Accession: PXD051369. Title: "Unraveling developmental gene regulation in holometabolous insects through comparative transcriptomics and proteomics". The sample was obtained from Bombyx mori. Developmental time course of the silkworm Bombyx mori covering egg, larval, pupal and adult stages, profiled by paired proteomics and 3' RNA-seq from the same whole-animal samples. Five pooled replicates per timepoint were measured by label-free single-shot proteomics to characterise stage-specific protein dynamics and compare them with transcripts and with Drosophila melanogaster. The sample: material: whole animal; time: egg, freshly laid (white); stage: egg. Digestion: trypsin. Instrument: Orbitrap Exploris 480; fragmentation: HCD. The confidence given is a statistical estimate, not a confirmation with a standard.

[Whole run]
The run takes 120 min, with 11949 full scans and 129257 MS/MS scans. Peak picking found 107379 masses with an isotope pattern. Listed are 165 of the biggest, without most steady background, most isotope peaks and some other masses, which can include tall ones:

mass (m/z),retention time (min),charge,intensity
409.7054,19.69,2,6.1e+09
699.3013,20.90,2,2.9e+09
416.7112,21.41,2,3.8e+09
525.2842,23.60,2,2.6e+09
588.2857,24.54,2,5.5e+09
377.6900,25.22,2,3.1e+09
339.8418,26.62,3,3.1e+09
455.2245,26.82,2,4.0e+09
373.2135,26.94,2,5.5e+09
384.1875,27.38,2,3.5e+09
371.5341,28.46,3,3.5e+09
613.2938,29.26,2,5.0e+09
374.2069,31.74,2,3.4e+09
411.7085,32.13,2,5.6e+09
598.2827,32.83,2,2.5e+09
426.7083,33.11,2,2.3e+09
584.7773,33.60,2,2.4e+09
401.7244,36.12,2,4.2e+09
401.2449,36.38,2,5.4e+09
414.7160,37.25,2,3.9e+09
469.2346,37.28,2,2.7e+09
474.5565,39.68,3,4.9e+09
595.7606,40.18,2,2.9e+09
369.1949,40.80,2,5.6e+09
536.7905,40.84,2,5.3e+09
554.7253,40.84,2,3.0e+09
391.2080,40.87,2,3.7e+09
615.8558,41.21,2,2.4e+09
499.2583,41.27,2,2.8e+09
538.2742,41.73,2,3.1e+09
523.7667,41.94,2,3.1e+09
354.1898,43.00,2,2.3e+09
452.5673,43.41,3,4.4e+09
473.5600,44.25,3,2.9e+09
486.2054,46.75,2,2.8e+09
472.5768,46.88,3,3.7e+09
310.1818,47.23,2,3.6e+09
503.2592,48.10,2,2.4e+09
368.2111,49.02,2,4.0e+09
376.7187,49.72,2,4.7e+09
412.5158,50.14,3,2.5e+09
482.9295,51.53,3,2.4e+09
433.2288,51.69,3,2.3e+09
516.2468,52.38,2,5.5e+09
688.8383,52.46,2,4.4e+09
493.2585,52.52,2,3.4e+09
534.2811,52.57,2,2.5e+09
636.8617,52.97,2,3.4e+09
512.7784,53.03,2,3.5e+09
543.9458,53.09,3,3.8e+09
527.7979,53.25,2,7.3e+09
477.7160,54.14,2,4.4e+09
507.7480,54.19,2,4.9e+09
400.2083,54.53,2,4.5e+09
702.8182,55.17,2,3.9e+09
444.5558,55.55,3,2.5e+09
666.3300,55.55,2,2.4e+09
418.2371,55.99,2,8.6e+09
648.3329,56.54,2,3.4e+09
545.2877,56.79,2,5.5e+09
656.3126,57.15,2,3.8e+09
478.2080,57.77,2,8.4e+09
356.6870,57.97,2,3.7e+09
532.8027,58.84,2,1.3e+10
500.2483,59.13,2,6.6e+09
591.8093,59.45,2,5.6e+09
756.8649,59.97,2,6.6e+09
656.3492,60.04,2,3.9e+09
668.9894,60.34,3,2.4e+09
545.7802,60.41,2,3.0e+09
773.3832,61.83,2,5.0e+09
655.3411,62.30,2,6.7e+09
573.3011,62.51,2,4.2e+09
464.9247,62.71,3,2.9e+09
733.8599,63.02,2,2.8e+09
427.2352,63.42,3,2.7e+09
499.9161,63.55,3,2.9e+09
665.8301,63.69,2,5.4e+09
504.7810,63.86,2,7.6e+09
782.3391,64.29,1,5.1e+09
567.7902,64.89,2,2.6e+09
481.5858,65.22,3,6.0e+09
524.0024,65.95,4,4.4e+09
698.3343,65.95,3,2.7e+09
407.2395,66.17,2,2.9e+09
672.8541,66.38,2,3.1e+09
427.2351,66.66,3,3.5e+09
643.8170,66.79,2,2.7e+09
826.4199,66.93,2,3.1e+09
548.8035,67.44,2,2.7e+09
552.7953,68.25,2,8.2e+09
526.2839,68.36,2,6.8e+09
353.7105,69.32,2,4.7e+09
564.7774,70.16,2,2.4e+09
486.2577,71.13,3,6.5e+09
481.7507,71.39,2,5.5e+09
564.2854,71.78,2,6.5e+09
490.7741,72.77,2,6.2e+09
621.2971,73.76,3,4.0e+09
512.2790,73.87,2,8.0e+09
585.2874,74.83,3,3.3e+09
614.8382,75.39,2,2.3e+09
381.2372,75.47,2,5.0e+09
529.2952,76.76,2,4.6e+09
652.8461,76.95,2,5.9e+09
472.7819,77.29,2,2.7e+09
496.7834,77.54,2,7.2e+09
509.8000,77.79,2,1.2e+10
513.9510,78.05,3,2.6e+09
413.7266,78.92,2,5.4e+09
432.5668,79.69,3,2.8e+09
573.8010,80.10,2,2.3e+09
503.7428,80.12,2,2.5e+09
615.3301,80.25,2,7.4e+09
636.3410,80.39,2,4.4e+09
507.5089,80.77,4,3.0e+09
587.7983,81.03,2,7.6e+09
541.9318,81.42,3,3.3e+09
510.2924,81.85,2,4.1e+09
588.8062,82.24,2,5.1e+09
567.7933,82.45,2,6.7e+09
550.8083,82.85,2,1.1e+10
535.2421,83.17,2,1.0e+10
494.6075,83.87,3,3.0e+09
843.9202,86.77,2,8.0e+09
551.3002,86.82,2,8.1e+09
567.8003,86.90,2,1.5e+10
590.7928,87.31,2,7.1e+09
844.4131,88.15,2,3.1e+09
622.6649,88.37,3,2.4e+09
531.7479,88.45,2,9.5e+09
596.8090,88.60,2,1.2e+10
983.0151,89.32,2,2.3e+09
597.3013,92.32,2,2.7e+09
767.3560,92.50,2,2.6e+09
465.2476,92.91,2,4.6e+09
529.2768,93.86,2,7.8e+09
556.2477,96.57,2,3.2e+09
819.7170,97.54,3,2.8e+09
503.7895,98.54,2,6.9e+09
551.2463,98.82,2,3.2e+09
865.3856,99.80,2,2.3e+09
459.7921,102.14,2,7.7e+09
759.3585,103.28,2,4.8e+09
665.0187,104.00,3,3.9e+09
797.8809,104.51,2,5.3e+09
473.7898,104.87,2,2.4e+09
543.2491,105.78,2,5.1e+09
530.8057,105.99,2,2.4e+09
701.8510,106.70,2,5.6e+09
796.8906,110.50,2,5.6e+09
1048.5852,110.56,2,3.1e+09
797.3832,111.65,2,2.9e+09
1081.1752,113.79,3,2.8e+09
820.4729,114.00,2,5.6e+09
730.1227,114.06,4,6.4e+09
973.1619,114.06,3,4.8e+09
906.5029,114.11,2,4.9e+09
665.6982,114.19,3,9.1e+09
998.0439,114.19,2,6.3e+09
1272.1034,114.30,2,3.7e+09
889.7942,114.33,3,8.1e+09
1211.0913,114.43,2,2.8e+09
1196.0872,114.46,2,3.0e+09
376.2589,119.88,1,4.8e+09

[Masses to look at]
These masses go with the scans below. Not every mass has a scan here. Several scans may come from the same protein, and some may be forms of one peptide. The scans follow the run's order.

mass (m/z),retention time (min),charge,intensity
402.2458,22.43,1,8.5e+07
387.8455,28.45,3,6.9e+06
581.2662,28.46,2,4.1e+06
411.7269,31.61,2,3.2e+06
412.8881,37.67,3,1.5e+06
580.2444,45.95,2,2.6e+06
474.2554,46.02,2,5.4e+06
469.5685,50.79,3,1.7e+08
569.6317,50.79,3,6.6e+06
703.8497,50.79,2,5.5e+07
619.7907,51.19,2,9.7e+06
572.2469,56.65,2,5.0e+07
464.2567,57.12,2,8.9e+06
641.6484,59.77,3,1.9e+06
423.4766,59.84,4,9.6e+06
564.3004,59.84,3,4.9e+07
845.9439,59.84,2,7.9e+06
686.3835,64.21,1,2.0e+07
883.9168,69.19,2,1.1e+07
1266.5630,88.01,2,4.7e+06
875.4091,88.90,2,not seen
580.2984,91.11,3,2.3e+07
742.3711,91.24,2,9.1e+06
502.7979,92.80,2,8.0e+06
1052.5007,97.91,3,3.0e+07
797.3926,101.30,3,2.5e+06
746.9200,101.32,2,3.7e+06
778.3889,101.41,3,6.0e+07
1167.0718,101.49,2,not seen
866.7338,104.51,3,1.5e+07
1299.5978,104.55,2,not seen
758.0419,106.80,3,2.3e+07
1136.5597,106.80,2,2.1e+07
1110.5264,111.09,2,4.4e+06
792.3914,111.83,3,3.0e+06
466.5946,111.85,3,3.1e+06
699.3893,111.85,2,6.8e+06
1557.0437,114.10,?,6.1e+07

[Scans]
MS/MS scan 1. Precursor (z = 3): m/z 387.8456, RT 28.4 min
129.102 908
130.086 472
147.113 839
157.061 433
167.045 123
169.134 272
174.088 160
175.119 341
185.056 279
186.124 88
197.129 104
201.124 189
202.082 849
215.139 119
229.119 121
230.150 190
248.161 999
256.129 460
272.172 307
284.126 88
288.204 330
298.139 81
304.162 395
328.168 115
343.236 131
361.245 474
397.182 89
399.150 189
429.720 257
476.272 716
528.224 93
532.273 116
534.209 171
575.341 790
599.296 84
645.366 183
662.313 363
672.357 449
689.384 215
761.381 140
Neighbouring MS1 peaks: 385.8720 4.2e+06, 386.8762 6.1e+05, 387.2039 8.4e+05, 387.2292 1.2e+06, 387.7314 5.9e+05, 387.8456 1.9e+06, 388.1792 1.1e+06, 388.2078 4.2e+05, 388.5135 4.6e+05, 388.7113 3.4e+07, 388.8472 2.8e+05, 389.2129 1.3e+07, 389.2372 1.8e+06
Putative peptide: MGDPVKDDER
Estimated probability: 90%
From: 30K protein 15 (101746088, H9B448)
Annotation: y1 (175.119); y2 (304.162); y7++ (429.720); y5 (662.313); y6 (761.381)

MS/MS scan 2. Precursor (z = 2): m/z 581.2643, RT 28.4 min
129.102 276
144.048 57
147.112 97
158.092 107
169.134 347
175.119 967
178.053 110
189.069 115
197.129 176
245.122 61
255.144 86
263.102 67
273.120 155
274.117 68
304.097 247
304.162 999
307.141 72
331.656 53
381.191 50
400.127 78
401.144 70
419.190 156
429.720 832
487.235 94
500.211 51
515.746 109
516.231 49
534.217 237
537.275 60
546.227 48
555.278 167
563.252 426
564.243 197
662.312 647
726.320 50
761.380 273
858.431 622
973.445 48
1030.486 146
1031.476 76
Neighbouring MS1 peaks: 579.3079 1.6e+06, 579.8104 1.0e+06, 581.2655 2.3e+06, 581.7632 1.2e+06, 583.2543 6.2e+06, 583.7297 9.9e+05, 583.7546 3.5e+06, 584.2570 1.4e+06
The same neutral mass as scan 1, at another charge and at about the same time. Recurring here: that scan's y1, y2, y5, y6 and y7++.
Putative peptide: MGDPVKDDER
Estimated probability: 99%
From: 30K protein 15 (101746088, H9B448)
Annotation: y1-NH3 (158.092); int PV-CO (169.134); y1 (175.119); b2 (189.069); int PV (197.129); b3 (304.097); y2 (304.162); y5++ (331.656); y6++ (381.191); b4 (401.144); y3 (419.190); y7++ (429.720); y8++ (487.235); b5 (500.211); y9++ (515.746); y4 (534.217); int PVKDD (555.278); y5 (662.312); b7-NH3 (726.320); y6 (761.380); y7 (858.431); y9 (1030.486)

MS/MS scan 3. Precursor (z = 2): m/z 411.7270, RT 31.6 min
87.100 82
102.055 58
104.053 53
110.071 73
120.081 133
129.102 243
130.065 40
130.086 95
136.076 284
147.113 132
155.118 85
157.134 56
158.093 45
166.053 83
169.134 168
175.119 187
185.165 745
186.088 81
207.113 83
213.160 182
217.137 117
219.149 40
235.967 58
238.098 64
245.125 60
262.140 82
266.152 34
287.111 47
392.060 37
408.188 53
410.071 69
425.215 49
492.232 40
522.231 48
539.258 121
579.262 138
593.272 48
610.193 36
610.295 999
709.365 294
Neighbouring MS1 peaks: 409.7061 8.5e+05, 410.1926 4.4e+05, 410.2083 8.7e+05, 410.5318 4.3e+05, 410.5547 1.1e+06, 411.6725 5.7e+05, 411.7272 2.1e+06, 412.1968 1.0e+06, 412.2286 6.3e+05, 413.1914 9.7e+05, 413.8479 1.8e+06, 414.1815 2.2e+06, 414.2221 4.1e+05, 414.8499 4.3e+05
Putative peptide: IVANYSR
Estimated probability: 90%
From: Aladin seven-bladed propeller domain-containing protein (A0A8R1WIC4)
Annotation: Imm-Y (136.076); y1-NH3 (158.093); y1 (175.119); a2 (185.165); int AN (186.088); b2 (213.160); y2-NH3 (245.125); y3-NH3 (408.188); y3 (425.215); y4-NH3 (522.231); y4 (539.258); y5-NH3 (593.272); y5 (610.295); y6 (709.365)

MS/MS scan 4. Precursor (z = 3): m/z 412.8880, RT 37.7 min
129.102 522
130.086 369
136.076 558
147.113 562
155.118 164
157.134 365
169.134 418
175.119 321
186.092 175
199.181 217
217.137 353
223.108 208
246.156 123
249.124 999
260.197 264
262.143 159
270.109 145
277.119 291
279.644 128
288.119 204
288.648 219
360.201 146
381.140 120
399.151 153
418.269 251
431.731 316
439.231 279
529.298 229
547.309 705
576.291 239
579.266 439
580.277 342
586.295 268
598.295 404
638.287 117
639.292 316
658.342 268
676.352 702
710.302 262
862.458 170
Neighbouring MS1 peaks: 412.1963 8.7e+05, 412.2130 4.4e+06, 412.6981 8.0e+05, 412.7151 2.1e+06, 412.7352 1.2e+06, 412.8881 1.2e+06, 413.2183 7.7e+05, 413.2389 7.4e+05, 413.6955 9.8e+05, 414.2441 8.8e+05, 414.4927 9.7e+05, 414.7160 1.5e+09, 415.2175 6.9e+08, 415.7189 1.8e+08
Putative peptide: IFNPK[Carbamidomethyl]YNQR
Estimated probability: 35%
From: 30K protein 15 (101746088, H9B448), if the peptide is right
Annotation: Imm-Y (136.076); y1 (175.119); y6++ (431.731); y4 (580.277); y6 (862.458)

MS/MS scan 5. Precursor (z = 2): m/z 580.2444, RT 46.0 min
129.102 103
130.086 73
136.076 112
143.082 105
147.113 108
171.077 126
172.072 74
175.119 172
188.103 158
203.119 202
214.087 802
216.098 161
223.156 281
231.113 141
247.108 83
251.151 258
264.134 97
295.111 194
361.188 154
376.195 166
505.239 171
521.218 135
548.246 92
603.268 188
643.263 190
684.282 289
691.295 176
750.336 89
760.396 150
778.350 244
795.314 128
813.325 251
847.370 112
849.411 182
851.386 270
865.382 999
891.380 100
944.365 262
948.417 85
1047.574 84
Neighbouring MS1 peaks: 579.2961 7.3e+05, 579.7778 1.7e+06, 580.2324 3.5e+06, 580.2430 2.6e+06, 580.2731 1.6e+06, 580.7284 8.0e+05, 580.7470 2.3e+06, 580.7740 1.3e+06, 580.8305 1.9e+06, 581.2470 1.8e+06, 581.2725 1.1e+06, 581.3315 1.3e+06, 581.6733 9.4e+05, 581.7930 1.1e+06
Putative peptide: FM[Oxidation]SSWESNR
Estimated probability: 99%
From: 30K protein 15 (101746088, H9B448)
Annotation: y1 (175.119); b2-CH4SO (231.113); b2 (295.111); y3 (376.195); y4 (505.239); precursor-CH4SO++ (548.246); y6 (778.350); y7-H2O (847.370); y7 (865.382); y8-CH4SO (948.417)

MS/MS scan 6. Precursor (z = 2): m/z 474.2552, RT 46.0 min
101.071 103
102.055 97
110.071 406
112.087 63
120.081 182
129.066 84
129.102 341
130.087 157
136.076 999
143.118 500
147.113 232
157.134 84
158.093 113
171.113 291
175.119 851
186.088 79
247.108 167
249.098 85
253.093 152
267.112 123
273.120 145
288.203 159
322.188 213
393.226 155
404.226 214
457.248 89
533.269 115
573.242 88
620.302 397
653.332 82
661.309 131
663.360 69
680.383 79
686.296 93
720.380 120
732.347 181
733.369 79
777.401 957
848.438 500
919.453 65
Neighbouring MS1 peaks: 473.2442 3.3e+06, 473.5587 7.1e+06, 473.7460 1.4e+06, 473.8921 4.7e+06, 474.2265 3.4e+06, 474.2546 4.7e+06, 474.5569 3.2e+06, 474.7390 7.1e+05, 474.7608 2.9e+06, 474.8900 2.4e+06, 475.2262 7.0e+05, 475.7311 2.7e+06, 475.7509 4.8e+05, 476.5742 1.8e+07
Putative peptide: VAGGGNVFAR
Estimated probability: 99%
From: Aladin seven-bladed propeller domain-containing protein (A0A8R1WIC4)
Annotation: int AG-CO (101.071); Imm-R-NH3 (112.087); Imm-F (120.081); int AG (129.066); a2 (143.118); y1-NH3 (158.093); b2 (171.113); y1 (175.119); int AGG (186.088); y3 (393.226); y6 (663.360); y7 (720.380); y8 (777.401); y9 (848.438)
Apparently also in the isolation window: NTFHDAISETQR/3 at m/z 473.56, with y3 (404.226); y4 (533.269); y5 (620.302); y8 (919.453)

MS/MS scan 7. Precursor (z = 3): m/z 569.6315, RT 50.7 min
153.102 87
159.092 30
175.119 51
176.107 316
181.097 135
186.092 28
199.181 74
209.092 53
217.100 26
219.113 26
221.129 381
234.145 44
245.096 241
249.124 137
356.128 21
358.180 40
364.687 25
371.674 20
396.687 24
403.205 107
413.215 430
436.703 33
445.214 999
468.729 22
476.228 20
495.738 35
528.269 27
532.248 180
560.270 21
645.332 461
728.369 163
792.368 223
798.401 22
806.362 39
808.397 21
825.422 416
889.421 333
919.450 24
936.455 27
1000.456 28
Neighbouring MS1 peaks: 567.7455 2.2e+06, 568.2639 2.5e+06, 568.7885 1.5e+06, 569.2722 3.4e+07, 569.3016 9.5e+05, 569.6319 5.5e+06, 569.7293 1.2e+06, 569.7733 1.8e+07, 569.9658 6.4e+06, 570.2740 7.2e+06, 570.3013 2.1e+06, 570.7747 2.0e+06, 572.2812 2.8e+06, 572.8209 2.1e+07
Putative peptide: IINKHDDLYM[Oxidation]TLSK
Estimated probability: 60%
From: 30K protein 15 (101746088, H9B448), if the peptide is right
Annotation: a2 (199.181); y2 (234.145); b12-H2O++ (728.369)

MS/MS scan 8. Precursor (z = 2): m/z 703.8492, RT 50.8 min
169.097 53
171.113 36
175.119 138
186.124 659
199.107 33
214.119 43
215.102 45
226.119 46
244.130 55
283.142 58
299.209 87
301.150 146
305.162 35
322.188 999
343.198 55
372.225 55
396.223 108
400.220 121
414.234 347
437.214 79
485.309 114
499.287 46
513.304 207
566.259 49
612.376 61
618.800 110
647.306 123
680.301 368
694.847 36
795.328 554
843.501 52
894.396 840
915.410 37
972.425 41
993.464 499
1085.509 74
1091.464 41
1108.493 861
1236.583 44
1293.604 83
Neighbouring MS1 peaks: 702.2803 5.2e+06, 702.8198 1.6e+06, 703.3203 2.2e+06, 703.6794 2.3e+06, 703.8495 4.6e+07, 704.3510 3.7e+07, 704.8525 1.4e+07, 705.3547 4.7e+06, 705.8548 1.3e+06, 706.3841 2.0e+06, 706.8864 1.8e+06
Putative peptide: IGKDVVN[Deamidated]NEDFR
Estimated probability: 98%
From: 30K protein 15 (101746088, H9B448)
Annotation: b2 (171.113); y1 (175.119); int GK (186.124); int DV (215.102); int KD (244.130); b3 (299.209); int GKD (301.150); y2-NH3 (305.162); y2 (322.188); int KDV (343.198); b4-H2O (396.223); int GKDV (400.220); b4 (414.234); y3 (437.214); a5 (485.309); b5 (513.304); y4 (566.259); b6 (612.376); y10++ (618.800); y11++ (647.306); y5 (680.301); precursor-H2O++ (694.847); y6 (795.328); y7 (894.396); y8 (993.464); b10 (1085.509); y9-NH3 (1091.464); y9 (1108.493); y10 (1236.583); y11 (1293.604)

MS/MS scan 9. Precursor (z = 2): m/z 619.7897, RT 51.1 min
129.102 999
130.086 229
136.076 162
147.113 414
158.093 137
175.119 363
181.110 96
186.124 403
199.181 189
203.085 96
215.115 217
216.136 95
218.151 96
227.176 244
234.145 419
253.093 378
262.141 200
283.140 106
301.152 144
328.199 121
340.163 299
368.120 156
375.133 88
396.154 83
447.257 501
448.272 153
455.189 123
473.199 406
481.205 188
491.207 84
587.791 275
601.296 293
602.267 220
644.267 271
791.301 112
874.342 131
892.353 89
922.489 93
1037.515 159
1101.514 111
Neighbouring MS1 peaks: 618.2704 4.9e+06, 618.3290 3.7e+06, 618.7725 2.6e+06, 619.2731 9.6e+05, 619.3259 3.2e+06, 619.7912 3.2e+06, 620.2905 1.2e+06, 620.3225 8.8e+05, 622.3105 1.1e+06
Putative peptide: HDDLYM[Oxidation]TLSK
Estimated probability: 99%
From: 30K protein 15 (101746088, H9B448)
Annotation: y1-H2O (129.102); y1-NH3 (130.086); Imm-Y (136.076); y1 (147.113); y2-H2O (216.136); y2 (234.145); b2 (253.093); b3 (368.120); b6++ (396.154); y4 (448.272); b4 (481.205); precursor-CH4SO++ (587.791); b5 (644.267); b6 (791.301); b7-H2O (874.342); b7 (892.353); y8-CH4SO (922.489); y9-CH4SO (1037.515); y9 (1101.514)

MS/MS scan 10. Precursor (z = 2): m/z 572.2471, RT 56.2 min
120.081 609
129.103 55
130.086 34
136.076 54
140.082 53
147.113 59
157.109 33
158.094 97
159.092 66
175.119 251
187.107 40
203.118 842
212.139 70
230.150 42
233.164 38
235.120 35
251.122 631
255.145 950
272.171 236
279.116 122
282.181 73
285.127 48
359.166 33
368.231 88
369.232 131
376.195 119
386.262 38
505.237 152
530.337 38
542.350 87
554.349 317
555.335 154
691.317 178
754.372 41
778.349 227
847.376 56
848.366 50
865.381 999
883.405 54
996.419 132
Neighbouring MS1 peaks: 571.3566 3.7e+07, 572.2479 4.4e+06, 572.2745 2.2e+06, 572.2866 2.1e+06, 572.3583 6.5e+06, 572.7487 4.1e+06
Compared with scan 5, this peptide measures about 15.99 Da lighter. Shared peaks include that scan's y1, y3, y4, y6 and y7. Moved by the same mass: that scan's b2 to 279.116.
Putative peptide: FMSSWESNR
Estimated probability: 99%
From: 30K protein 15 (101746088, H9B448)
Annotation: Imm-F (120.081); y1-H2O (157.109); y1-NH3 (158.094); Imm-W (159.092); y1 (175.119); a2 (251.122); b2 (279.116); y3-NH3 (359.166); y3 (376.195); y4 (505.237); y5 (691.317); y6 (778.349); y7-H2O (847.376); y7 (865.381); y8 (996.419)

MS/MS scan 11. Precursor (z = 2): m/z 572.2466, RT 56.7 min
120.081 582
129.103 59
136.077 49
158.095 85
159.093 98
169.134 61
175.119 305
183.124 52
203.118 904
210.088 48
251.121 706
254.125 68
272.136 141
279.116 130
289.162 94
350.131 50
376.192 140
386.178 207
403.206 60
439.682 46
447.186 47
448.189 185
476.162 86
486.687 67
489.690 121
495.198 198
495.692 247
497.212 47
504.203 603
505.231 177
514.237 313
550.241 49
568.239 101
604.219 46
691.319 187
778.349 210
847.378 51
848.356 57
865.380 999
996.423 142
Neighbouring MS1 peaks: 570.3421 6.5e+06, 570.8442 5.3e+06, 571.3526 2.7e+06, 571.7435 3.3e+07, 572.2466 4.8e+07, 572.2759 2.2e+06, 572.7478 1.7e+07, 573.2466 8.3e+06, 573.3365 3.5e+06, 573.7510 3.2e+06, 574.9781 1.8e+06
Same precursor as scan 10. Shared peaks include scan 10's b2, y1, y3, y5, y6, y7 and y8.
Putative peptide: FMSSWESNR
Estimated probability: 99%
From: 30K protein 15 (101746088, H9B448)
Annotation: Imm-F (120.081); y1-NH3 (158.095); Imm-W (159.093); y1 (175.119); a2 (251.121); y2-NH3 (272.136); b2 (279.116); y2 (289.162); y3 (376.192); y5 (691.319); y6 (778.349); y7-H2O (847.378); y7-NH3 (848.356); y7 (865.380); y8 (996.423)

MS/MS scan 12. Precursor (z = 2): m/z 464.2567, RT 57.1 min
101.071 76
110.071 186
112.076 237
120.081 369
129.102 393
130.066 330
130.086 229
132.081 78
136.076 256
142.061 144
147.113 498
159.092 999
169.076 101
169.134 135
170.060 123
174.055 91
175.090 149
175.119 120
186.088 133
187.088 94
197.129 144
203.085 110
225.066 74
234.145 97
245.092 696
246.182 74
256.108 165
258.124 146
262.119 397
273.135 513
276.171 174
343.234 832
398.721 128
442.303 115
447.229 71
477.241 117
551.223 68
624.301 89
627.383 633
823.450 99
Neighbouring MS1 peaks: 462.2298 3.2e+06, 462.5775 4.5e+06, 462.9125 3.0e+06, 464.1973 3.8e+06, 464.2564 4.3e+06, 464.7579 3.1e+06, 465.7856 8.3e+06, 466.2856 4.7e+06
Putative peptide: NWGQVPVK
Estimated probability: 99%
From: Aladin seven-bladed propeller domain-containing protein (A0A8R1WIC4)
Annotation: Imm-Q (101.071); y1-H2O (129.102); y1-NH3 (130.086); y1 (147.113); Imm-W (159.092); int VP-CO (169.134); int GQ (186.088); int VP (197.129); y2 (246.182); a2 (273.135); y3 (343.234); y7-NH3++ (398.721); y4 (442.303); y6 (627.383)

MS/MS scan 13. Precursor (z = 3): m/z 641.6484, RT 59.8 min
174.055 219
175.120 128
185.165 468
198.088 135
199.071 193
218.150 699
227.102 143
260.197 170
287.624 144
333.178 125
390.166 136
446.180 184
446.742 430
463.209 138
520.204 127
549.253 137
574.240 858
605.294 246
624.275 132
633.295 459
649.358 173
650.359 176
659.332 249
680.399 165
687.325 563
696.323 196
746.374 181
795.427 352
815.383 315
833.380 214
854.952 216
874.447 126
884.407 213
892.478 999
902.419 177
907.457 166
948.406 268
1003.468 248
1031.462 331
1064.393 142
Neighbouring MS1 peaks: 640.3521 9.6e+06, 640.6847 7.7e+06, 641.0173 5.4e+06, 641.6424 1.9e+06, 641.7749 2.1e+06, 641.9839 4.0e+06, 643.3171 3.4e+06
Putative peptide: RC[Carbamidomethyl]EQLQSEPDGSYIIK
Estimated probability: 99%
From: 30K protein 15 (101746088, H9B448)
Annotation: int EP (227.102); y2 (260.197); b4++ (287.624); b3 (446.180); y8++ (446.742); int PDGSY (520.204); b4 (574.240); a5 (659.332); y6 (680.399); b5 (687.325); y7 (795.427); b6 (815.383); b7-H2O (884.407); y8 (892.478); b7 (902.419); a8 (1003.468); b8 (1031.462)

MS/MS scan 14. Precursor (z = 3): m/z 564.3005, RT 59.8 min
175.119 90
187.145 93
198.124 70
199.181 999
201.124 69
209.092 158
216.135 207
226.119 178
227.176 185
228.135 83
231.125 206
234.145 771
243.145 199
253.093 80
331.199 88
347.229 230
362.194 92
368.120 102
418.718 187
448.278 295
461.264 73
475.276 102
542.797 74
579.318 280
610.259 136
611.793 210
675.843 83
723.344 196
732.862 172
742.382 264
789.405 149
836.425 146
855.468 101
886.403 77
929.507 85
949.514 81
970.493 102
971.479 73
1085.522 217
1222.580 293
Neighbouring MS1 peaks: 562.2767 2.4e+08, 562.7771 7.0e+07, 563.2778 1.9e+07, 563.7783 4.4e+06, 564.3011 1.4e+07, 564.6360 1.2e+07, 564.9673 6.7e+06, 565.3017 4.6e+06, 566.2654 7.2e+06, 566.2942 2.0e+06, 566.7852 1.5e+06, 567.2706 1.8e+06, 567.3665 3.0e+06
Putative peptide: IINKHDDLYMTLSK
Estimated probability: 99%
From: 30K protein 15 (101746088, H9B448)
Annotation: a2 (199.181); int LS (201.124); y2-H2O (216.135); b2 (227.176); int IN (228.135); y2 (234.145); int NK (243.145); int HD (253.093); y3 (347.229); int HDD (368.120); b7++ (418.718); y4 (448.278); y5 (579.318); y10++ (611.793); y11++ (675.843); y12++ (732.862); y6 (742.382); y13++ (789.405); b7 (836.425); y7 (855.468); b8 (949.514); y8 (970.493); y9 (1085.522); y10 (1222.580)

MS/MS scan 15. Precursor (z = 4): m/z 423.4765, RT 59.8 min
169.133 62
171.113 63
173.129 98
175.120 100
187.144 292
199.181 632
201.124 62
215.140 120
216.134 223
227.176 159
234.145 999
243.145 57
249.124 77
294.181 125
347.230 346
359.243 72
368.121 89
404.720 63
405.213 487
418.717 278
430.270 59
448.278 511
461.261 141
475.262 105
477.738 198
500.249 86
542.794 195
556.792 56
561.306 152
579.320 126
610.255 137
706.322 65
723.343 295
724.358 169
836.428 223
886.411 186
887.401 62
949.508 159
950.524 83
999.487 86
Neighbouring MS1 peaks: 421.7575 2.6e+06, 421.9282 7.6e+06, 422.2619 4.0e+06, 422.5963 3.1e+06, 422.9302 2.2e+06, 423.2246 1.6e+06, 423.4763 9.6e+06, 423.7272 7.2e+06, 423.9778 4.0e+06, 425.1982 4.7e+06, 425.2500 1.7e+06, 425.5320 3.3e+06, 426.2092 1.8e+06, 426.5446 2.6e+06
Same neutral mass as scan 14, in a different charge state and at about the same time. Shared peaks include scan 14's b2, b7, b7++, b8, y2, y3, y4 and y5.
Putative peptide: IINKHDDLYMTLSK
Estimated probability: 99%
From: 30K protein 15 (101746088, H9B448)
Annotation: int LS-CO (173.129); int TL-CO (187.144); a2 (199.181); int LS (201.124); int TL (215.140); y2-H2O (216.134); b2 (227.176); y2 (234.145); int NK (243.145); y3 (347.230); int HDD (368.121); b7++ (418.717); y4-H2O (430.270); y4 (448.278); b8++ (475.262); b9++ (556.792); y5-H2O (561.306); y5 (579.320); b7 (836.428); b8 (949.508)

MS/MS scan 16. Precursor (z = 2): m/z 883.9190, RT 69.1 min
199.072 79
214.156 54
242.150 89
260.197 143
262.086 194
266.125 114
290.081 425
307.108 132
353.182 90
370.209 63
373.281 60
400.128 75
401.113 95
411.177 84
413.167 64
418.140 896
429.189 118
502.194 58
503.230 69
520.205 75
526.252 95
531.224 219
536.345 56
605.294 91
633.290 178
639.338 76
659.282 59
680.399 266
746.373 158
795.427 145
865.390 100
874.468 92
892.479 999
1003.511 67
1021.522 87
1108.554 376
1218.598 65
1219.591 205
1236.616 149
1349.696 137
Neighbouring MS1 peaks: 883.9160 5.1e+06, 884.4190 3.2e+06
Against scan 13, the neutral mass is about 156.10 Da lighter. Shared peaks include scan 13's y2, y6, y7 and y8. Moved by the same mass: scan 13's b3 to 290.081 (b2 here), b4 to 418.140 (b3 here), b5 to 531.224 (b4 here), b6 to 659.282 (b5 here).
Putative peptide: C[Carbamidomethyl]EQLQSEPDGSYIIK
Estimated probability: 99%
From: 30K protein 15 (101746088, H9B448)
Annotation: int QL-CO (214.156); int QL (242.150); y2 (260.197); a2 (262.086); b2 (290.081); int QLQ (370.209); y3 (373.281); b3-H2O (400.128); b3-NH3 (401.113); b3 (418.140); a4 (503.230); int PDGSY (520.205); b4 (531.224); y4 (536.345); int PDGSYI (633.290); b5 (659.282); y6 (680.399); y7 (795.427); y8-H2O (874.468); y8 (892.479); y9-H2O (1003.511); y9 (1021.522); y10 (1108.554); y11-H2O (1218.598); y11-NH3 (1219.591); y11 (1236.616); y12 (1349.696)

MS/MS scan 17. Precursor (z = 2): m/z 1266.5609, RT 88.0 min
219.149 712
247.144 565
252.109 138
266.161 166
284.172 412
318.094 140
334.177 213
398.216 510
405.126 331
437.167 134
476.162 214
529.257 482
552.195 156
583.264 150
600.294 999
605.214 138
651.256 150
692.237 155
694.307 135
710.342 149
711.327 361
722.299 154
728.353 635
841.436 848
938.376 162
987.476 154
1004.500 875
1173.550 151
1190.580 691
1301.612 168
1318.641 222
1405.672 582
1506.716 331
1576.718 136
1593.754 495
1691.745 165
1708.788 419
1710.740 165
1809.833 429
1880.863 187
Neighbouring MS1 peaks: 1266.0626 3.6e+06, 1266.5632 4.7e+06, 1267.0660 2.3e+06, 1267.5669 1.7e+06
Putative peptide: VFSSDDATDSTSQWYLQAMNHK selected as M+1
Estimated probability: 99%
From: 30K protein 15 (101746088, H9B448)
Annotation: a2 (219.149); b2 (247.144); int NH (252.109); y2-H2O (266.161); y2 (284.172); int SDD (318.094); b3 (334.177); y3 (398.216); int SSDD (405.126); int FSSD (437.167); y4 (529.257); y5-NH3 (583.264); y5 (600.294); a7 (694.307); y6-NH3 (711.327); b7 (722.299); y6 (728.353); y7 (841.436); b9 (938.376); y8-NH3 (987.476); y8 (1004.500); y9-NH3 (1173.550); y9 (1190.580); y10-NH3 (1301.612); y10 (1318.641); y11 (1405.672); y12 (1506.716); y13-NH3 (1576.718); y13 (1593.754); y14-NH3 (1691.745); y14 (1708.788); y15 (1809.833); y16 (1880.863)

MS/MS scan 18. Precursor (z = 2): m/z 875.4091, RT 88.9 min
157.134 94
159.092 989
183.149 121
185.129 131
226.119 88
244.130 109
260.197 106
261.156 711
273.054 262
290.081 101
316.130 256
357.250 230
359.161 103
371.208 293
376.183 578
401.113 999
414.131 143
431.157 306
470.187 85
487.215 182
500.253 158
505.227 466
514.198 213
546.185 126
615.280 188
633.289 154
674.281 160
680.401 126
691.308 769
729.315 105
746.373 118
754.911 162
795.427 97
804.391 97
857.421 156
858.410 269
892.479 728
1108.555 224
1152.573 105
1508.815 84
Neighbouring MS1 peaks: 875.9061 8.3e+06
Putative peptide: C[Pyro-carbamidomethyl]EQLQSEPDGSYIIK
Estimated probability: 40%
From: 30K protein 15 (101746088, H9B448), if the peptide is right
Annotation: y2 (260.197); b2 (273.054); b3 (401.113); b4 (514.198); int PDGSYI (633.289); y6 (680.401); y7 (795.427); y8 (892.479); y10 (1108.555)

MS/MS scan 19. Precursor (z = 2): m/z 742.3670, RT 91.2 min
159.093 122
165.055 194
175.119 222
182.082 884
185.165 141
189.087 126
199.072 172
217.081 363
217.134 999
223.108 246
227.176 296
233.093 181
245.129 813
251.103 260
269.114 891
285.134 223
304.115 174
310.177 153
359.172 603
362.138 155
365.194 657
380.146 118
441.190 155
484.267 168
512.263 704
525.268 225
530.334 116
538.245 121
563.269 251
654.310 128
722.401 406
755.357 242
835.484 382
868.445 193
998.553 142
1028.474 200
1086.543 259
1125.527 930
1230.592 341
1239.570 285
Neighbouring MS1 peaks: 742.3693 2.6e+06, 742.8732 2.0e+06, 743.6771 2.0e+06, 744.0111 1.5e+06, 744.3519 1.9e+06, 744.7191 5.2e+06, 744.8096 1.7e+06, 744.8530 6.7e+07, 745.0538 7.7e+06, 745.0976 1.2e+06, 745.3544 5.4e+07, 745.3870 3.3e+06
Putative peptide: VQHFPIIYSESY selected as M+1
Estimated probability: 99%
From: Aladin seven-bladed propeller domain-containing protein (A0A8R1WIC4)
Annotation: y1 (182.082); y2-H2O (251.103); y2 (269.114); int SES (304.115); b3 (365.194); y3-H2O (380.146); a4 (484.267); b4 (512.263); b6 (722.401); b7 (835.484); b8 (998.553)

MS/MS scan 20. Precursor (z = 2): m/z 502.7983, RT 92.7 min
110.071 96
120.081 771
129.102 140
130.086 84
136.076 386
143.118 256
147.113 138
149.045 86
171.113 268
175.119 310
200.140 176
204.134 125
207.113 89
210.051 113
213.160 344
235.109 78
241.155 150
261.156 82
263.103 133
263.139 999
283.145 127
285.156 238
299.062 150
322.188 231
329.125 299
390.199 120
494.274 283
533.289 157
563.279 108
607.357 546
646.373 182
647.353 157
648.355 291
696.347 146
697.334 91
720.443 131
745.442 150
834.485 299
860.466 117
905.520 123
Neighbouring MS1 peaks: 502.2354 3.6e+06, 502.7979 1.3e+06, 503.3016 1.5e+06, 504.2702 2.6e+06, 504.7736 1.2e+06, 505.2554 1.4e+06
Putative peptide: VANILTAFR
Estimated probability: 99%
From: Aladin seven-bladed propeller domain-containing protein (A0A8R1WIC4)
Annotation: Imm-F (120.081); a2 (143.118); b2 (171.113); y1 (175.119); b3 (285.156); y2 (322.188); y4 (494.274); y5 (607.357); y6 (720.443); y7 (834.485); y8 (905.520)

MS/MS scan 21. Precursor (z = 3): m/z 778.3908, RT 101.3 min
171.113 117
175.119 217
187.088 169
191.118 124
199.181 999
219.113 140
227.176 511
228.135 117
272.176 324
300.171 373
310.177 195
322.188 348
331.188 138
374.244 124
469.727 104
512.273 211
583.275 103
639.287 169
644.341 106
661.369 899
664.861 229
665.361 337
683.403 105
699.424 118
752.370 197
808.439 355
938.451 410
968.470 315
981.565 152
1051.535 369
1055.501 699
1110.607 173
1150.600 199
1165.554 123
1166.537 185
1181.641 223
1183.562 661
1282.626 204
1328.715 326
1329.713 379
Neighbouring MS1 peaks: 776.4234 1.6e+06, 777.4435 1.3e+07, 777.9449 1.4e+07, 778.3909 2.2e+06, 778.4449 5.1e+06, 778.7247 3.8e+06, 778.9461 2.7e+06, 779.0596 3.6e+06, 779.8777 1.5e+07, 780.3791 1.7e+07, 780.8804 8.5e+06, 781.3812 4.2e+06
Putative peptide: LWTTGHQNIVQSC[Carbamidomethyl]FPLEFR
Estimated probability: 99%
From: 30K protein 15 (101746088, H9B448)
Annotation: y1 (175.119); int NI (228.135); a2 (272.176); b2 (300.171); y2 (322.188); y5++ (331.188); b8++ (469.727); y9-H2O++ (583.275); y5-NH3 (644.341); y5 (661.369); y6 (808.439); b8 (938.451); y7 (968.470); b9 (1051.535); y8 (1055.501); b10 (1150.600); y9-H2O (1165.554); y9-NH3 (1166.537); y9 (1183.562); y10 (1282.626)

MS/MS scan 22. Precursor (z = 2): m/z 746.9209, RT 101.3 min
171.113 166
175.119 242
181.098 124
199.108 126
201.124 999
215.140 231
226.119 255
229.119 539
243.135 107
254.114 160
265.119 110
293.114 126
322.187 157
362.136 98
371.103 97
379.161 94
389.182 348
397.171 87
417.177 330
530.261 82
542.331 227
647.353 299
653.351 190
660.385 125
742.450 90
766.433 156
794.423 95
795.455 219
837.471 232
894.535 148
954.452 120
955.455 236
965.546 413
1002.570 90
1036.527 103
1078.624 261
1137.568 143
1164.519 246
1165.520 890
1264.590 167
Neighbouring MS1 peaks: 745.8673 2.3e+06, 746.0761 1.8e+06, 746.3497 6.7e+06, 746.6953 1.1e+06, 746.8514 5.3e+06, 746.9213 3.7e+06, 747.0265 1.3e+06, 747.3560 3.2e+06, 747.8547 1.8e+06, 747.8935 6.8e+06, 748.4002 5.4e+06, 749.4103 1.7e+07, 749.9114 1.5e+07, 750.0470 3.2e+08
Putative peptide: ESPTLAVTASYILK
Estimated probability: 60%
From: Aladin seven-bladed propeller domain-containing protein (A0A8R1WIC4), if the peptide is right
Annotation: b4-H2O (397.171); y7 (795.455); y8 (894.535)

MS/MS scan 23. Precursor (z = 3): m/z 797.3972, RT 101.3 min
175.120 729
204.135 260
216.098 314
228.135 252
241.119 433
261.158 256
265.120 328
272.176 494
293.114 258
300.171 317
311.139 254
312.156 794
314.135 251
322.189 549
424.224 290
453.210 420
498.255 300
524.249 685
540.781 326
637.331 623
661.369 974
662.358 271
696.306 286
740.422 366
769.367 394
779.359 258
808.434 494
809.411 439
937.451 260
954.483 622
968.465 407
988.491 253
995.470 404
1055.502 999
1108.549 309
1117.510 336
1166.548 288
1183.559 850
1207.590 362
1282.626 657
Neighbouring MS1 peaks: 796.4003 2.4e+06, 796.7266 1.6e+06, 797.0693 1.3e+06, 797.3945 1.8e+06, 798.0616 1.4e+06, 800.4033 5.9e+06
Against scan 21, the neutral mass is about 57.02 Da heavier. Recurring here: that scan's y1, y2, y5, y6, y7, y8, y9 and y10. Shifted by that mass: scan 21's b8 to 995.470, b9 to 1108.549.
Putative peptide: LWTTGH[Carbamidomethyl]QNIVQSC[Carbamidomethyl]FPLEFR
Estimated probability: 70%
From: 30K protein 15 (101746088, H9B448), if the peptide is right
Annotation: y1 (175.120); int QS (216.098); int NI (228.135); a2 (272.176); b2 (300.171); y2 (322.189); y5 (661.369); y6 (808.434); y7 (968.465); b8 (995.470); y8 (1055.502); b9 (1108.549); y9-NH3 (1166.548); y9 (1183.559); y10 (1282.626)

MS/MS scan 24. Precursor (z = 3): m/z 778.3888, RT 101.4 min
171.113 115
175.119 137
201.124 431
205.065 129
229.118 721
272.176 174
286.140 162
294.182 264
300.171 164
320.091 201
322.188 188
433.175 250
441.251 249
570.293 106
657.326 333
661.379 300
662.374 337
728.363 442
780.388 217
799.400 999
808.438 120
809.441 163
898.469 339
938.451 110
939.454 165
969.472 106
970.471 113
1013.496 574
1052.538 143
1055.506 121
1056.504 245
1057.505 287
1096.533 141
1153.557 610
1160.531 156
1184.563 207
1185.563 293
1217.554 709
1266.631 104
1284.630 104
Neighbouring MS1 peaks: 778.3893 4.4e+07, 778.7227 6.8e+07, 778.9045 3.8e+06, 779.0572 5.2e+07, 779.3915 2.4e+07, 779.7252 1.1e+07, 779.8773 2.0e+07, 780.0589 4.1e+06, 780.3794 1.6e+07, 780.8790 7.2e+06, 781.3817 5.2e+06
Same precursor as scan 21 and at about the same time. Recurring here: scan 21's b2, b8, y1, y2, y6 and y8.
Putative peptide: LWTTGHQNIVQSC[Carbamidomethyl]FPLEFR
Estimated probability: 90%
From: 30K protein 15 (101746088, H9B448)
Annotation: y1 (175.119); a2 (272.176); b2 (300.171); y2 (322.188); y6 (808.438); b8 (938.451); y8 (1055.506)

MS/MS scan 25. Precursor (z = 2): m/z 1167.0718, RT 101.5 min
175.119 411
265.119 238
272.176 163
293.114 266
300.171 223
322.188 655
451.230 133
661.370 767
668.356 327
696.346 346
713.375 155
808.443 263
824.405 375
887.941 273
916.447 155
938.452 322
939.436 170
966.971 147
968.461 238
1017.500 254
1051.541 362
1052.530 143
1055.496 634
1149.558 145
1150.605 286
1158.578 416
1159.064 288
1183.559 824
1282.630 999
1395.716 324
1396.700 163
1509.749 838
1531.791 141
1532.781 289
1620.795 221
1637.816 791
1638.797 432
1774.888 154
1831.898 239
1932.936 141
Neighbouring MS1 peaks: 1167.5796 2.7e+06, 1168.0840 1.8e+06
Same neutral mass as scan 24, in a different charge state and at about the same time. The peaks in common include scan 24's b2, b8, y1, y2, y6 and y8.
Putative peptide: LWTTGHQNIVQSC[Carbamidomethyl]FPLEFR
Estimated probability: 90%
From: 30K protein 15 (101746088, H9B448)
Annotation: y1 (175.119); a2 (272.176); b2 (300.171); y2 (322.188); y3 (451.230); y5 (661.370); a6 (668.356); b6 (696.346); y6 (808.443); b7 (824.405); y14++ (887.941); y15++ (916.447); b8 (938.452); y16++ (966.971); y7 (968.461); y17++ (1017.500); b9 (1051.541); y8 (1055.496); b10 (1150.605); precursor-NH3++ (1158.578); y9 (1183.559); y10 (1282.630); y11 (1395.716); y12 (1509.749); y13-NH3 (1620.795); y13 (1637.816); y14 (1774.888); y15 (1831.898); y16 (1932.936)

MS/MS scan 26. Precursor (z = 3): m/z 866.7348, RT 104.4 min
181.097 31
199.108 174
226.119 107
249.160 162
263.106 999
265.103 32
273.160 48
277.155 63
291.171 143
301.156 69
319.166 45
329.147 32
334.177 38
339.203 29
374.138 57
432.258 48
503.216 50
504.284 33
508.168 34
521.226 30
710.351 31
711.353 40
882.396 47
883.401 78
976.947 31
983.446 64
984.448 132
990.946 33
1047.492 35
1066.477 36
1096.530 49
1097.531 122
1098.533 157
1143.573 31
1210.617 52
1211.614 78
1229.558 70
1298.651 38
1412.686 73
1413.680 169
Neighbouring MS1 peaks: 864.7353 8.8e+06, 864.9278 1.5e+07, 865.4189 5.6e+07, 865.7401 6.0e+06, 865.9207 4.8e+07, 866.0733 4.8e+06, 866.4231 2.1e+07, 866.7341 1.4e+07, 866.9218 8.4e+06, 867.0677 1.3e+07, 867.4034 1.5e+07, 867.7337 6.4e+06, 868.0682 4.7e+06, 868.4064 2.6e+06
Putative peptide: IYGESEDAAEKPHYFGWLIEPM[Oxidation]
Estimated probability: 60%
From: 30K protein 15 (101746088, H9B448), if the peptide is right
Annotation: y2-CH4SO (199.108); a2 (249.160); y2 (263.106); b2 (277.155); b3 (334.177); y3-H2O (374.138); b17++ (990.946); b18++ (1047.492)

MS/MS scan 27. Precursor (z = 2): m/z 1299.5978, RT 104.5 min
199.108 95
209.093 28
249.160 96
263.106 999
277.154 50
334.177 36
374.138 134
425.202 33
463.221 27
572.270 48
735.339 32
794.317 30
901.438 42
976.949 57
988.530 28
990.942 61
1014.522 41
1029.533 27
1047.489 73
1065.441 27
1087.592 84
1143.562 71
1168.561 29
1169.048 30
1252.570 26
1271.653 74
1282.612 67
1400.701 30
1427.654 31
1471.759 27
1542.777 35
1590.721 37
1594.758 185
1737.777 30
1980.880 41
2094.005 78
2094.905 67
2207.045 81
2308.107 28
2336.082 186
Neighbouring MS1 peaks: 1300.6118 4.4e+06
Putative peptide: IYGESEDAAEKPHYFGWLIEPM[Oxidation]
Estimated probability: 98%
From: 30K protein 15 (101746088, H9B448)
Annotation: y2-CH4SO (199.108); a2 (249.160); y2 (263.106); b2 (277.154); b3 (334.177); y3-H2O (374.138); b4 (463.221); b7 (794.317); b17++ (990.942); b18++ (1047.489); b10 (1065.441); b20++ (1168.561); b13 (1427.654); b14 (1590.721); b15 (1737.777); b17 (1980.880); b19 (2207.045); a20 (2308.107); b20 (2336.082)

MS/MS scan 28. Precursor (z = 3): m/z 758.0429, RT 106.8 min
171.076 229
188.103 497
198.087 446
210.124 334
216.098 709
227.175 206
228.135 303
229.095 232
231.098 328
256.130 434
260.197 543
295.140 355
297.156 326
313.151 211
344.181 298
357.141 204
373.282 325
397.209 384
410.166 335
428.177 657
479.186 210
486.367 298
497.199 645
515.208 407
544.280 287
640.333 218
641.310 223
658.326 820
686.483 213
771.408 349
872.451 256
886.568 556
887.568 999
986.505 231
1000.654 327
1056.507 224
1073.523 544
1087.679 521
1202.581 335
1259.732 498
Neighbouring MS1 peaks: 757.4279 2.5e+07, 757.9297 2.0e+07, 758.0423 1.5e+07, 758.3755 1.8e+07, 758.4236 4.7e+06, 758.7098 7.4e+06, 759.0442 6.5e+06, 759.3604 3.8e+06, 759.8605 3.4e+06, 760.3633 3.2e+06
Putative peptide: NTVTELLNNAESNTINFSYK
Estimated probability: 90%
From: 30K protein 15 (101746088, H9B448)
Annotation: a2 (188.103); b2-H2O (198.087); b2 (216.098); b3-H2O (297.156); int TEL (344.181); y3 (397.209); y4 (544.280); b6-H2O (640.333); b6-NH3 (641.310); y5 (658.326); y6 (771.408); y7 (872.451); y8 (986.505); y9-NH3 (1056.507); y9 (1073.523); y10 (1202.581)

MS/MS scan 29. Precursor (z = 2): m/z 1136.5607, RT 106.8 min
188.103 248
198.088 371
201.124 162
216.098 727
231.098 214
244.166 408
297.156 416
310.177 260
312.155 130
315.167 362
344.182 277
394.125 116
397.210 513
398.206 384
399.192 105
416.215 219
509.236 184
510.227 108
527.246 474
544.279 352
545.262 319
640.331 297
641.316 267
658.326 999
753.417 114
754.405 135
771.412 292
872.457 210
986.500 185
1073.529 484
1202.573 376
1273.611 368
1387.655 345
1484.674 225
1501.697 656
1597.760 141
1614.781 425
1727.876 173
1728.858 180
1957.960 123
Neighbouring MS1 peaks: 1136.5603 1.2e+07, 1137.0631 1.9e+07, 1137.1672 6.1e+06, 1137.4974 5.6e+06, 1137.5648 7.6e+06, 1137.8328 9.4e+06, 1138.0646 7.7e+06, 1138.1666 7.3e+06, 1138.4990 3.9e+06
The same neutral mass as scan 28, at another charge and at about the same time. The peaks in common include scan 28's b2, y3, y4, y5, y7, y8, y9 and y10.
Putative peptide: NTVTELLNNAESNTINFSYK
Estimated probability: 99%
From: 30K protein 15 (101746088, H9B448)
Annotation: a2 (188.103); b2-H2O (198.088); int TV (201.124); b2 (216.098); int TE (231.098); b3-H2O (297.156); y2 (310.177); b3 (315.167); int TEL (344.182); y3 (397.210); b4-H2O (398.206); b4-NH3 (399.192); b4 (416.215); b5-H2O (527.246); y4 (544.279); b5 (545.262); b6-H2O (640.331); b6-NH3 (641.316); y5 (658.326); b7-H2O (753.417); b7-NH3 (754.405); y7 (872.457); y8 (986.500); y9 (1073.529); y10 (1202.573); y11 (1273.611); y12 (1387.655); b15-NH3 (1597.760); y15 (1727.876); b16 (1728.858); y17 (1957.960)

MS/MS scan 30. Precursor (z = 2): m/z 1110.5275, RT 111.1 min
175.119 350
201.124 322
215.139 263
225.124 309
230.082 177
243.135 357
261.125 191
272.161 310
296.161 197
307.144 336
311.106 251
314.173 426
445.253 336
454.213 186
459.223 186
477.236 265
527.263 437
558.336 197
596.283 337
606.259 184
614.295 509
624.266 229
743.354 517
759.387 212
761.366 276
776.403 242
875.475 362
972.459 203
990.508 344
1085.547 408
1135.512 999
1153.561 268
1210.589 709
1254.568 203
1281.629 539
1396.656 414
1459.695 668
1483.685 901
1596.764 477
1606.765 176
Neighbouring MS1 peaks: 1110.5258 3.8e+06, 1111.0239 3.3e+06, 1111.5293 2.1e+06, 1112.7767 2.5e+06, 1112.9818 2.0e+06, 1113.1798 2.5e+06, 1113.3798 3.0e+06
Putative peptide: [Acetyl]-SIFHSFPNLPGPEETAFC[Carbamidomethyl]K
Estimated probability: 90%
From: Aladin seven-bladed propeller domain-containing protein (A0A8R1WIC4)
Annotation: a2 (215.139); b2-H2O (225.124); b2 (243.135); y2 (307.144); y3 (454.213); b4 (527.263); b5-H2O (596.283); b5 (614.295); b6-H2O (743.354); b6 (761.366); b8 (972.459); b9 (1085.547); y10 (1135.512); y13 (1459.695); y14 (1606.765)

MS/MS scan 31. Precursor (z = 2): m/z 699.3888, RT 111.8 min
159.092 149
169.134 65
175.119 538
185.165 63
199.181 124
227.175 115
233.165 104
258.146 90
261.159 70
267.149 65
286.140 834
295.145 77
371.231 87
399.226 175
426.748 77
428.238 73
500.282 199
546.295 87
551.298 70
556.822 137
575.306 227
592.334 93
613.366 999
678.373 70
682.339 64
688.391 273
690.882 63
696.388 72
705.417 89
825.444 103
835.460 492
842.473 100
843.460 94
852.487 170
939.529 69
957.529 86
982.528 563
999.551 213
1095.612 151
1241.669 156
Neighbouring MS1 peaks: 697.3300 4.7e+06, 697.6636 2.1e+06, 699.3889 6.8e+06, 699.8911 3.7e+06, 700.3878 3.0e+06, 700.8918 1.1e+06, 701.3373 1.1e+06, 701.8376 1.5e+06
Putative peptide: GDLLFFIFNRR
Estimated probability: 99%
From: 30K protein 15 (101746088, H9B448)
Annotation: y1 (175.119); int LL-CO (199.181); int LL (227.175); int LF-CO (233.165); a3 (258.146); int LF (261.159); int FF-CO (267.149); b3 (286.140); int FF (295.145); a4 (371.231); b4 (399.226); y6++ (426.748); y3-NH3 (428.238); y7++ (500.282); b5 (546.295); y8++ (556.822); y4-NH3 (575.306); y4 (592.334); y9++ (613.366); y5-NH3 (688.391); precursor-NH3++ (690.882); y5 (705.417); y6-NH3 (835.460); y6 (852.487); y7-NH3 (982.528); y7 (999.551); y8-NH3 (1095.612)

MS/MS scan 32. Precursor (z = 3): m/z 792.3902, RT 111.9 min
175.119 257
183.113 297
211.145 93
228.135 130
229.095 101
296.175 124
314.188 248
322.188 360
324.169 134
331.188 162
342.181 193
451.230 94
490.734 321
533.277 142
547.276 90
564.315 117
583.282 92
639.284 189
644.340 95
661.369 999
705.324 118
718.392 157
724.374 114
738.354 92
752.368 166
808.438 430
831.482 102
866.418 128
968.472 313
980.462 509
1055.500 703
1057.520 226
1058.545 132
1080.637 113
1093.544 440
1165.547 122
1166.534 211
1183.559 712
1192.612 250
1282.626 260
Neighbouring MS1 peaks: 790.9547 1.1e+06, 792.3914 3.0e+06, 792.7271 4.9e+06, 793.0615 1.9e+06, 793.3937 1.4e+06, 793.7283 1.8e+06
Relative to scan 21, this peptide measures about 42.00 Da heavier. Shared peaks include scan 21's y2, y5, y5++, y6, y7, y8, y9 and y10. Shifted by that mass, divided by the ion's charge: that scan's b8 to 980.462, b8++ to 490.734, b9 to 1093.544, b10 to 1192.612.
Putative peptide: [Acetyl]-LWTTGHQNIVQSC[Carbamidomethyl]FPLEFR
Estimated probability: 85%
From: 30K protein 15 (101746088, H9B448)
Annotation: y1 (175.119); int PL (211.145); int NI (228.135); a2 (314.188); y2 (322.188); b2-H2O (324.169); y5++ (331.188); b2 (342.181); y3 (451.230); b8++ (490.734); b9++ (547.276); y4 (564.315); y5-NH3 (644.340); y5 (661.369); b6 (738.354); y6 (808.438); b7 (866.418); y7 (968.472); b8 (980.462); y8 (1055.500); b9 (1093.544); y9-H2O (1165.547); y9-NH3 (1166.534); y9 (1183.559); b10 (1192.612); y10 (1282.626)

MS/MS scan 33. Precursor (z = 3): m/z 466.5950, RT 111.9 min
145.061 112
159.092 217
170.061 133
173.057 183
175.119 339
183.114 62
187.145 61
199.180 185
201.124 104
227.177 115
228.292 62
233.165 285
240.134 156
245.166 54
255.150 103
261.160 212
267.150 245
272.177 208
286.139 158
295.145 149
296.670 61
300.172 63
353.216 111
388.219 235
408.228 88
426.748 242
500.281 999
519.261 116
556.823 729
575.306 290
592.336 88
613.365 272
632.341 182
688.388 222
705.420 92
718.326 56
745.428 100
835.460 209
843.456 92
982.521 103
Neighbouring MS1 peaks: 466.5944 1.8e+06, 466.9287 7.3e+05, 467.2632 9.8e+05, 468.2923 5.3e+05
Same neutral mass as scan 31, at another charge and at about the same time. Shared peaks include that scan's b3, y1, y4, y5, y6++, y7++, y8++ and y9++.
Putative peptide: GDLLFFIFNRR
Estimated probability: 99%
From: 30K protein 15 (101746088, H9B448)
Annotation: a2 (145.061); b2 (173.057); y1 (175.119); int LL-CO (199.180); int LL (227.177); int LF-CO (233.165); int LF (261.160); int FF-CO (267.150); b3 (286.139); int FF (295.145); y4++ (296.670); y5++ (353.216); int LFF (408.228); y6++ (426.748); y7++ (500.281); y8++ (556.823); y4-NH3 (575.306); y4 (592.336); y9++ (613.365); y5-NH3 (688.388); y5 (705.420); y6-NH3 (835.460); y7-NH3 (982.521)

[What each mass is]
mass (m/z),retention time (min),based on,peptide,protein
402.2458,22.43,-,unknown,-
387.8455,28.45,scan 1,MGDPVKDDER,30K protein 15 (H9B448)
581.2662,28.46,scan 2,MGDPVKDDER,30K protein 15 (H9B448)
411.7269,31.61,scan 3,IVANYSR,Aladin seven-bladed propeller domain-containing protein (A0A8R1WIC4)
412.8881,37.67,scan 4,IFNPK[Carbamidomethyl]YNQR (only a guess),"30K protein 15 (H9B448), if the peptide is right"
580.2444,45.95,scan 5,FM[Oxidation]SSWESNR,30K protein 15 (H9B448)
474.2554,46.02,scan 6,VAGGGNVFAR,Aladin seven-bladed propeller domain-containing protein (A0A8R1WIC4)
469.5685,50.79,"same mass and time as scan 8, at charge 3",IGKDVVN[Deamidated]NEDFR,30K protein 15 (H9B448)
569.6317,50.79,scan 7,IINKHDDLYM[Oxidation]TLSK (uncertain),"30K protein 15 (H9B448), if the peptide is right"
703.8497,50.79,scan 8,IGKDVVN[Deamidated]NEDFR,30K protein 15 (H9B448)
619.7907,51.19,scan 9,HDDLYM[Oxidation]TLSK,30K protein 15 (H9B448)
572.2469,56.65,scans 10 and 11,FMSSWESNR,30K protein 15 (H9B448)
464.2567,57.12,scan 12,NWGQVPVK,Aladin seven-bladed propeller domain-containing protein (A0A8R1WIC4)
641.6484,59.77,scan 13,RC[Carbamidomethyl]EQLQSEPDGSYIIK,30K protein 15 (H9B448)
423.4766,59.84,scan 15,IINKHDDLYMTLSK,30K protein 15 (H9B448)
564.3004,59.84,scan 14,IINKHDDLYMTLSK,30K protein 15 (H9B448)
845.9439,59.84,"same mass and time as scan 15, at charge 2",IINKHDDLYMTLSK,30K protein 15 (H9B448)
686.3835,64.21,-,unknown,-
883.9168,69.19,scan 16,C[Carbamidomethyl]EQLQSEPDGSYIIK,30K protein 15 (H9B448)
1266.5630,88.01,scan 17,VFSSDDATDSTSQWYLQAMNHK selected as M+1,30K protein 15 (H9B448)
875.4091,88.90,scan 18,C[Pyro-carbamidomethyl]EQLQSEPDGSYIIK (only a guess),"30K protein 15 (H9B448), if the peptide is right"
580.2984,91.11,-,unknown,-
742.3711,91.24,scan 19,VQHFPIIYSESY selected as M+1,Aladin seven-bladed propeller domain-containing protein (A0A8R1WIC4)
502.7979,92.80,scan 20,VANILTAFR,Aladin seven-bladed propeller domain-containing protein (A0A8R1WIC4)
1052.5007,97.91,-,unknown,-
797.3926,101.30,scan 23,LWTTGH[Carbamidomethyl]QNIVQSC[Carbamidomethyl]FPLEFR (uncertain),"30K protein 15 (H9B448), if the peptide is right"
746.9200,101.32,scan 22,ESPTLAVTASYILK (uncertain),"Aladin seven-bladed propeller domain-containing protein (A0A8R1WIC4), if the peptide is right"
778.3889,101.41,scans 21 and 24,LWTTGHQNIVQSC[Carbamidomethyl]FPLEFR,30K protein 15 (H9B448)
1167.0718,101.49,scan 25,LWTTGHQNIVQSC[Carbamidomethyl]FPLEFR,30K protein 15 (H9B448)
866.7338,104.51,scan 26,IYGESEDAAEKPHYFGWLIEPM[Oxidation] (uncertain),"30K protein 15 (H9B448), if the peptide is right"
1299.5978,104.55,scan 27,IYGESEDAAEKPHYFGWLIEPM[Oxidation],30K protein 15 (H9B448)
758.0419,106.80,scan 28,NTVTELLNNAESNTINFSYK,30K protein 15 (H9B448)
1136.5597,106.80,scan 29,NTVTELLNNAESNTINFSYK,30K protein 15 (H9B448)
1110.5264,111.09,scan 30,[Acetyl]-SIFHSFPNLPGPEETAFC[Carbamidomethyl]K,Aladin seven-bladed propeller domain-containing protein (A0A8R1WIC4)
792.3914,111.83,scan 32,[Acetyl]-LWTTGHQNIVQSC[Carbamidomethyl]FPLEFR,30K protein 15 (H9B448)
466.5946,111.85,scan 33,GDLLFFIFNRR,30K protein 15 (H9B448)
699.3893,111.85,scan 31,GDLLFFIFNRR,30K protein 15 (H9B448)
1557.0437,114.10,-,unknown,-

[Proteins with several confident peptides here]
- Scans 1, 2, 5, 8, 9, 10, 11, 13, 14, 15, 16, 17, 21, 24, 25, 27, 28, 29, 31, 32 and 33: 12 peptides of 30K protein 15 (101746088, H9B448). These scans cover residues 48-102, 113-126, 149-157, 173-182, 184-216 and 223-256 of its 256 residues. Scans 4, 7, 18, 23 and 26 may belong here too.
- Scans 3, 6, 12, 19, 20 and 30: 6 peptides of Aladin seven-bladed propeller domain-containing protein (A0A8R1WIC4). These scans cover residues 2-20, 116-124, 138-144, 147-154, 284-293 and 463-474 of its 474 residues. Scan 22 may belong here too.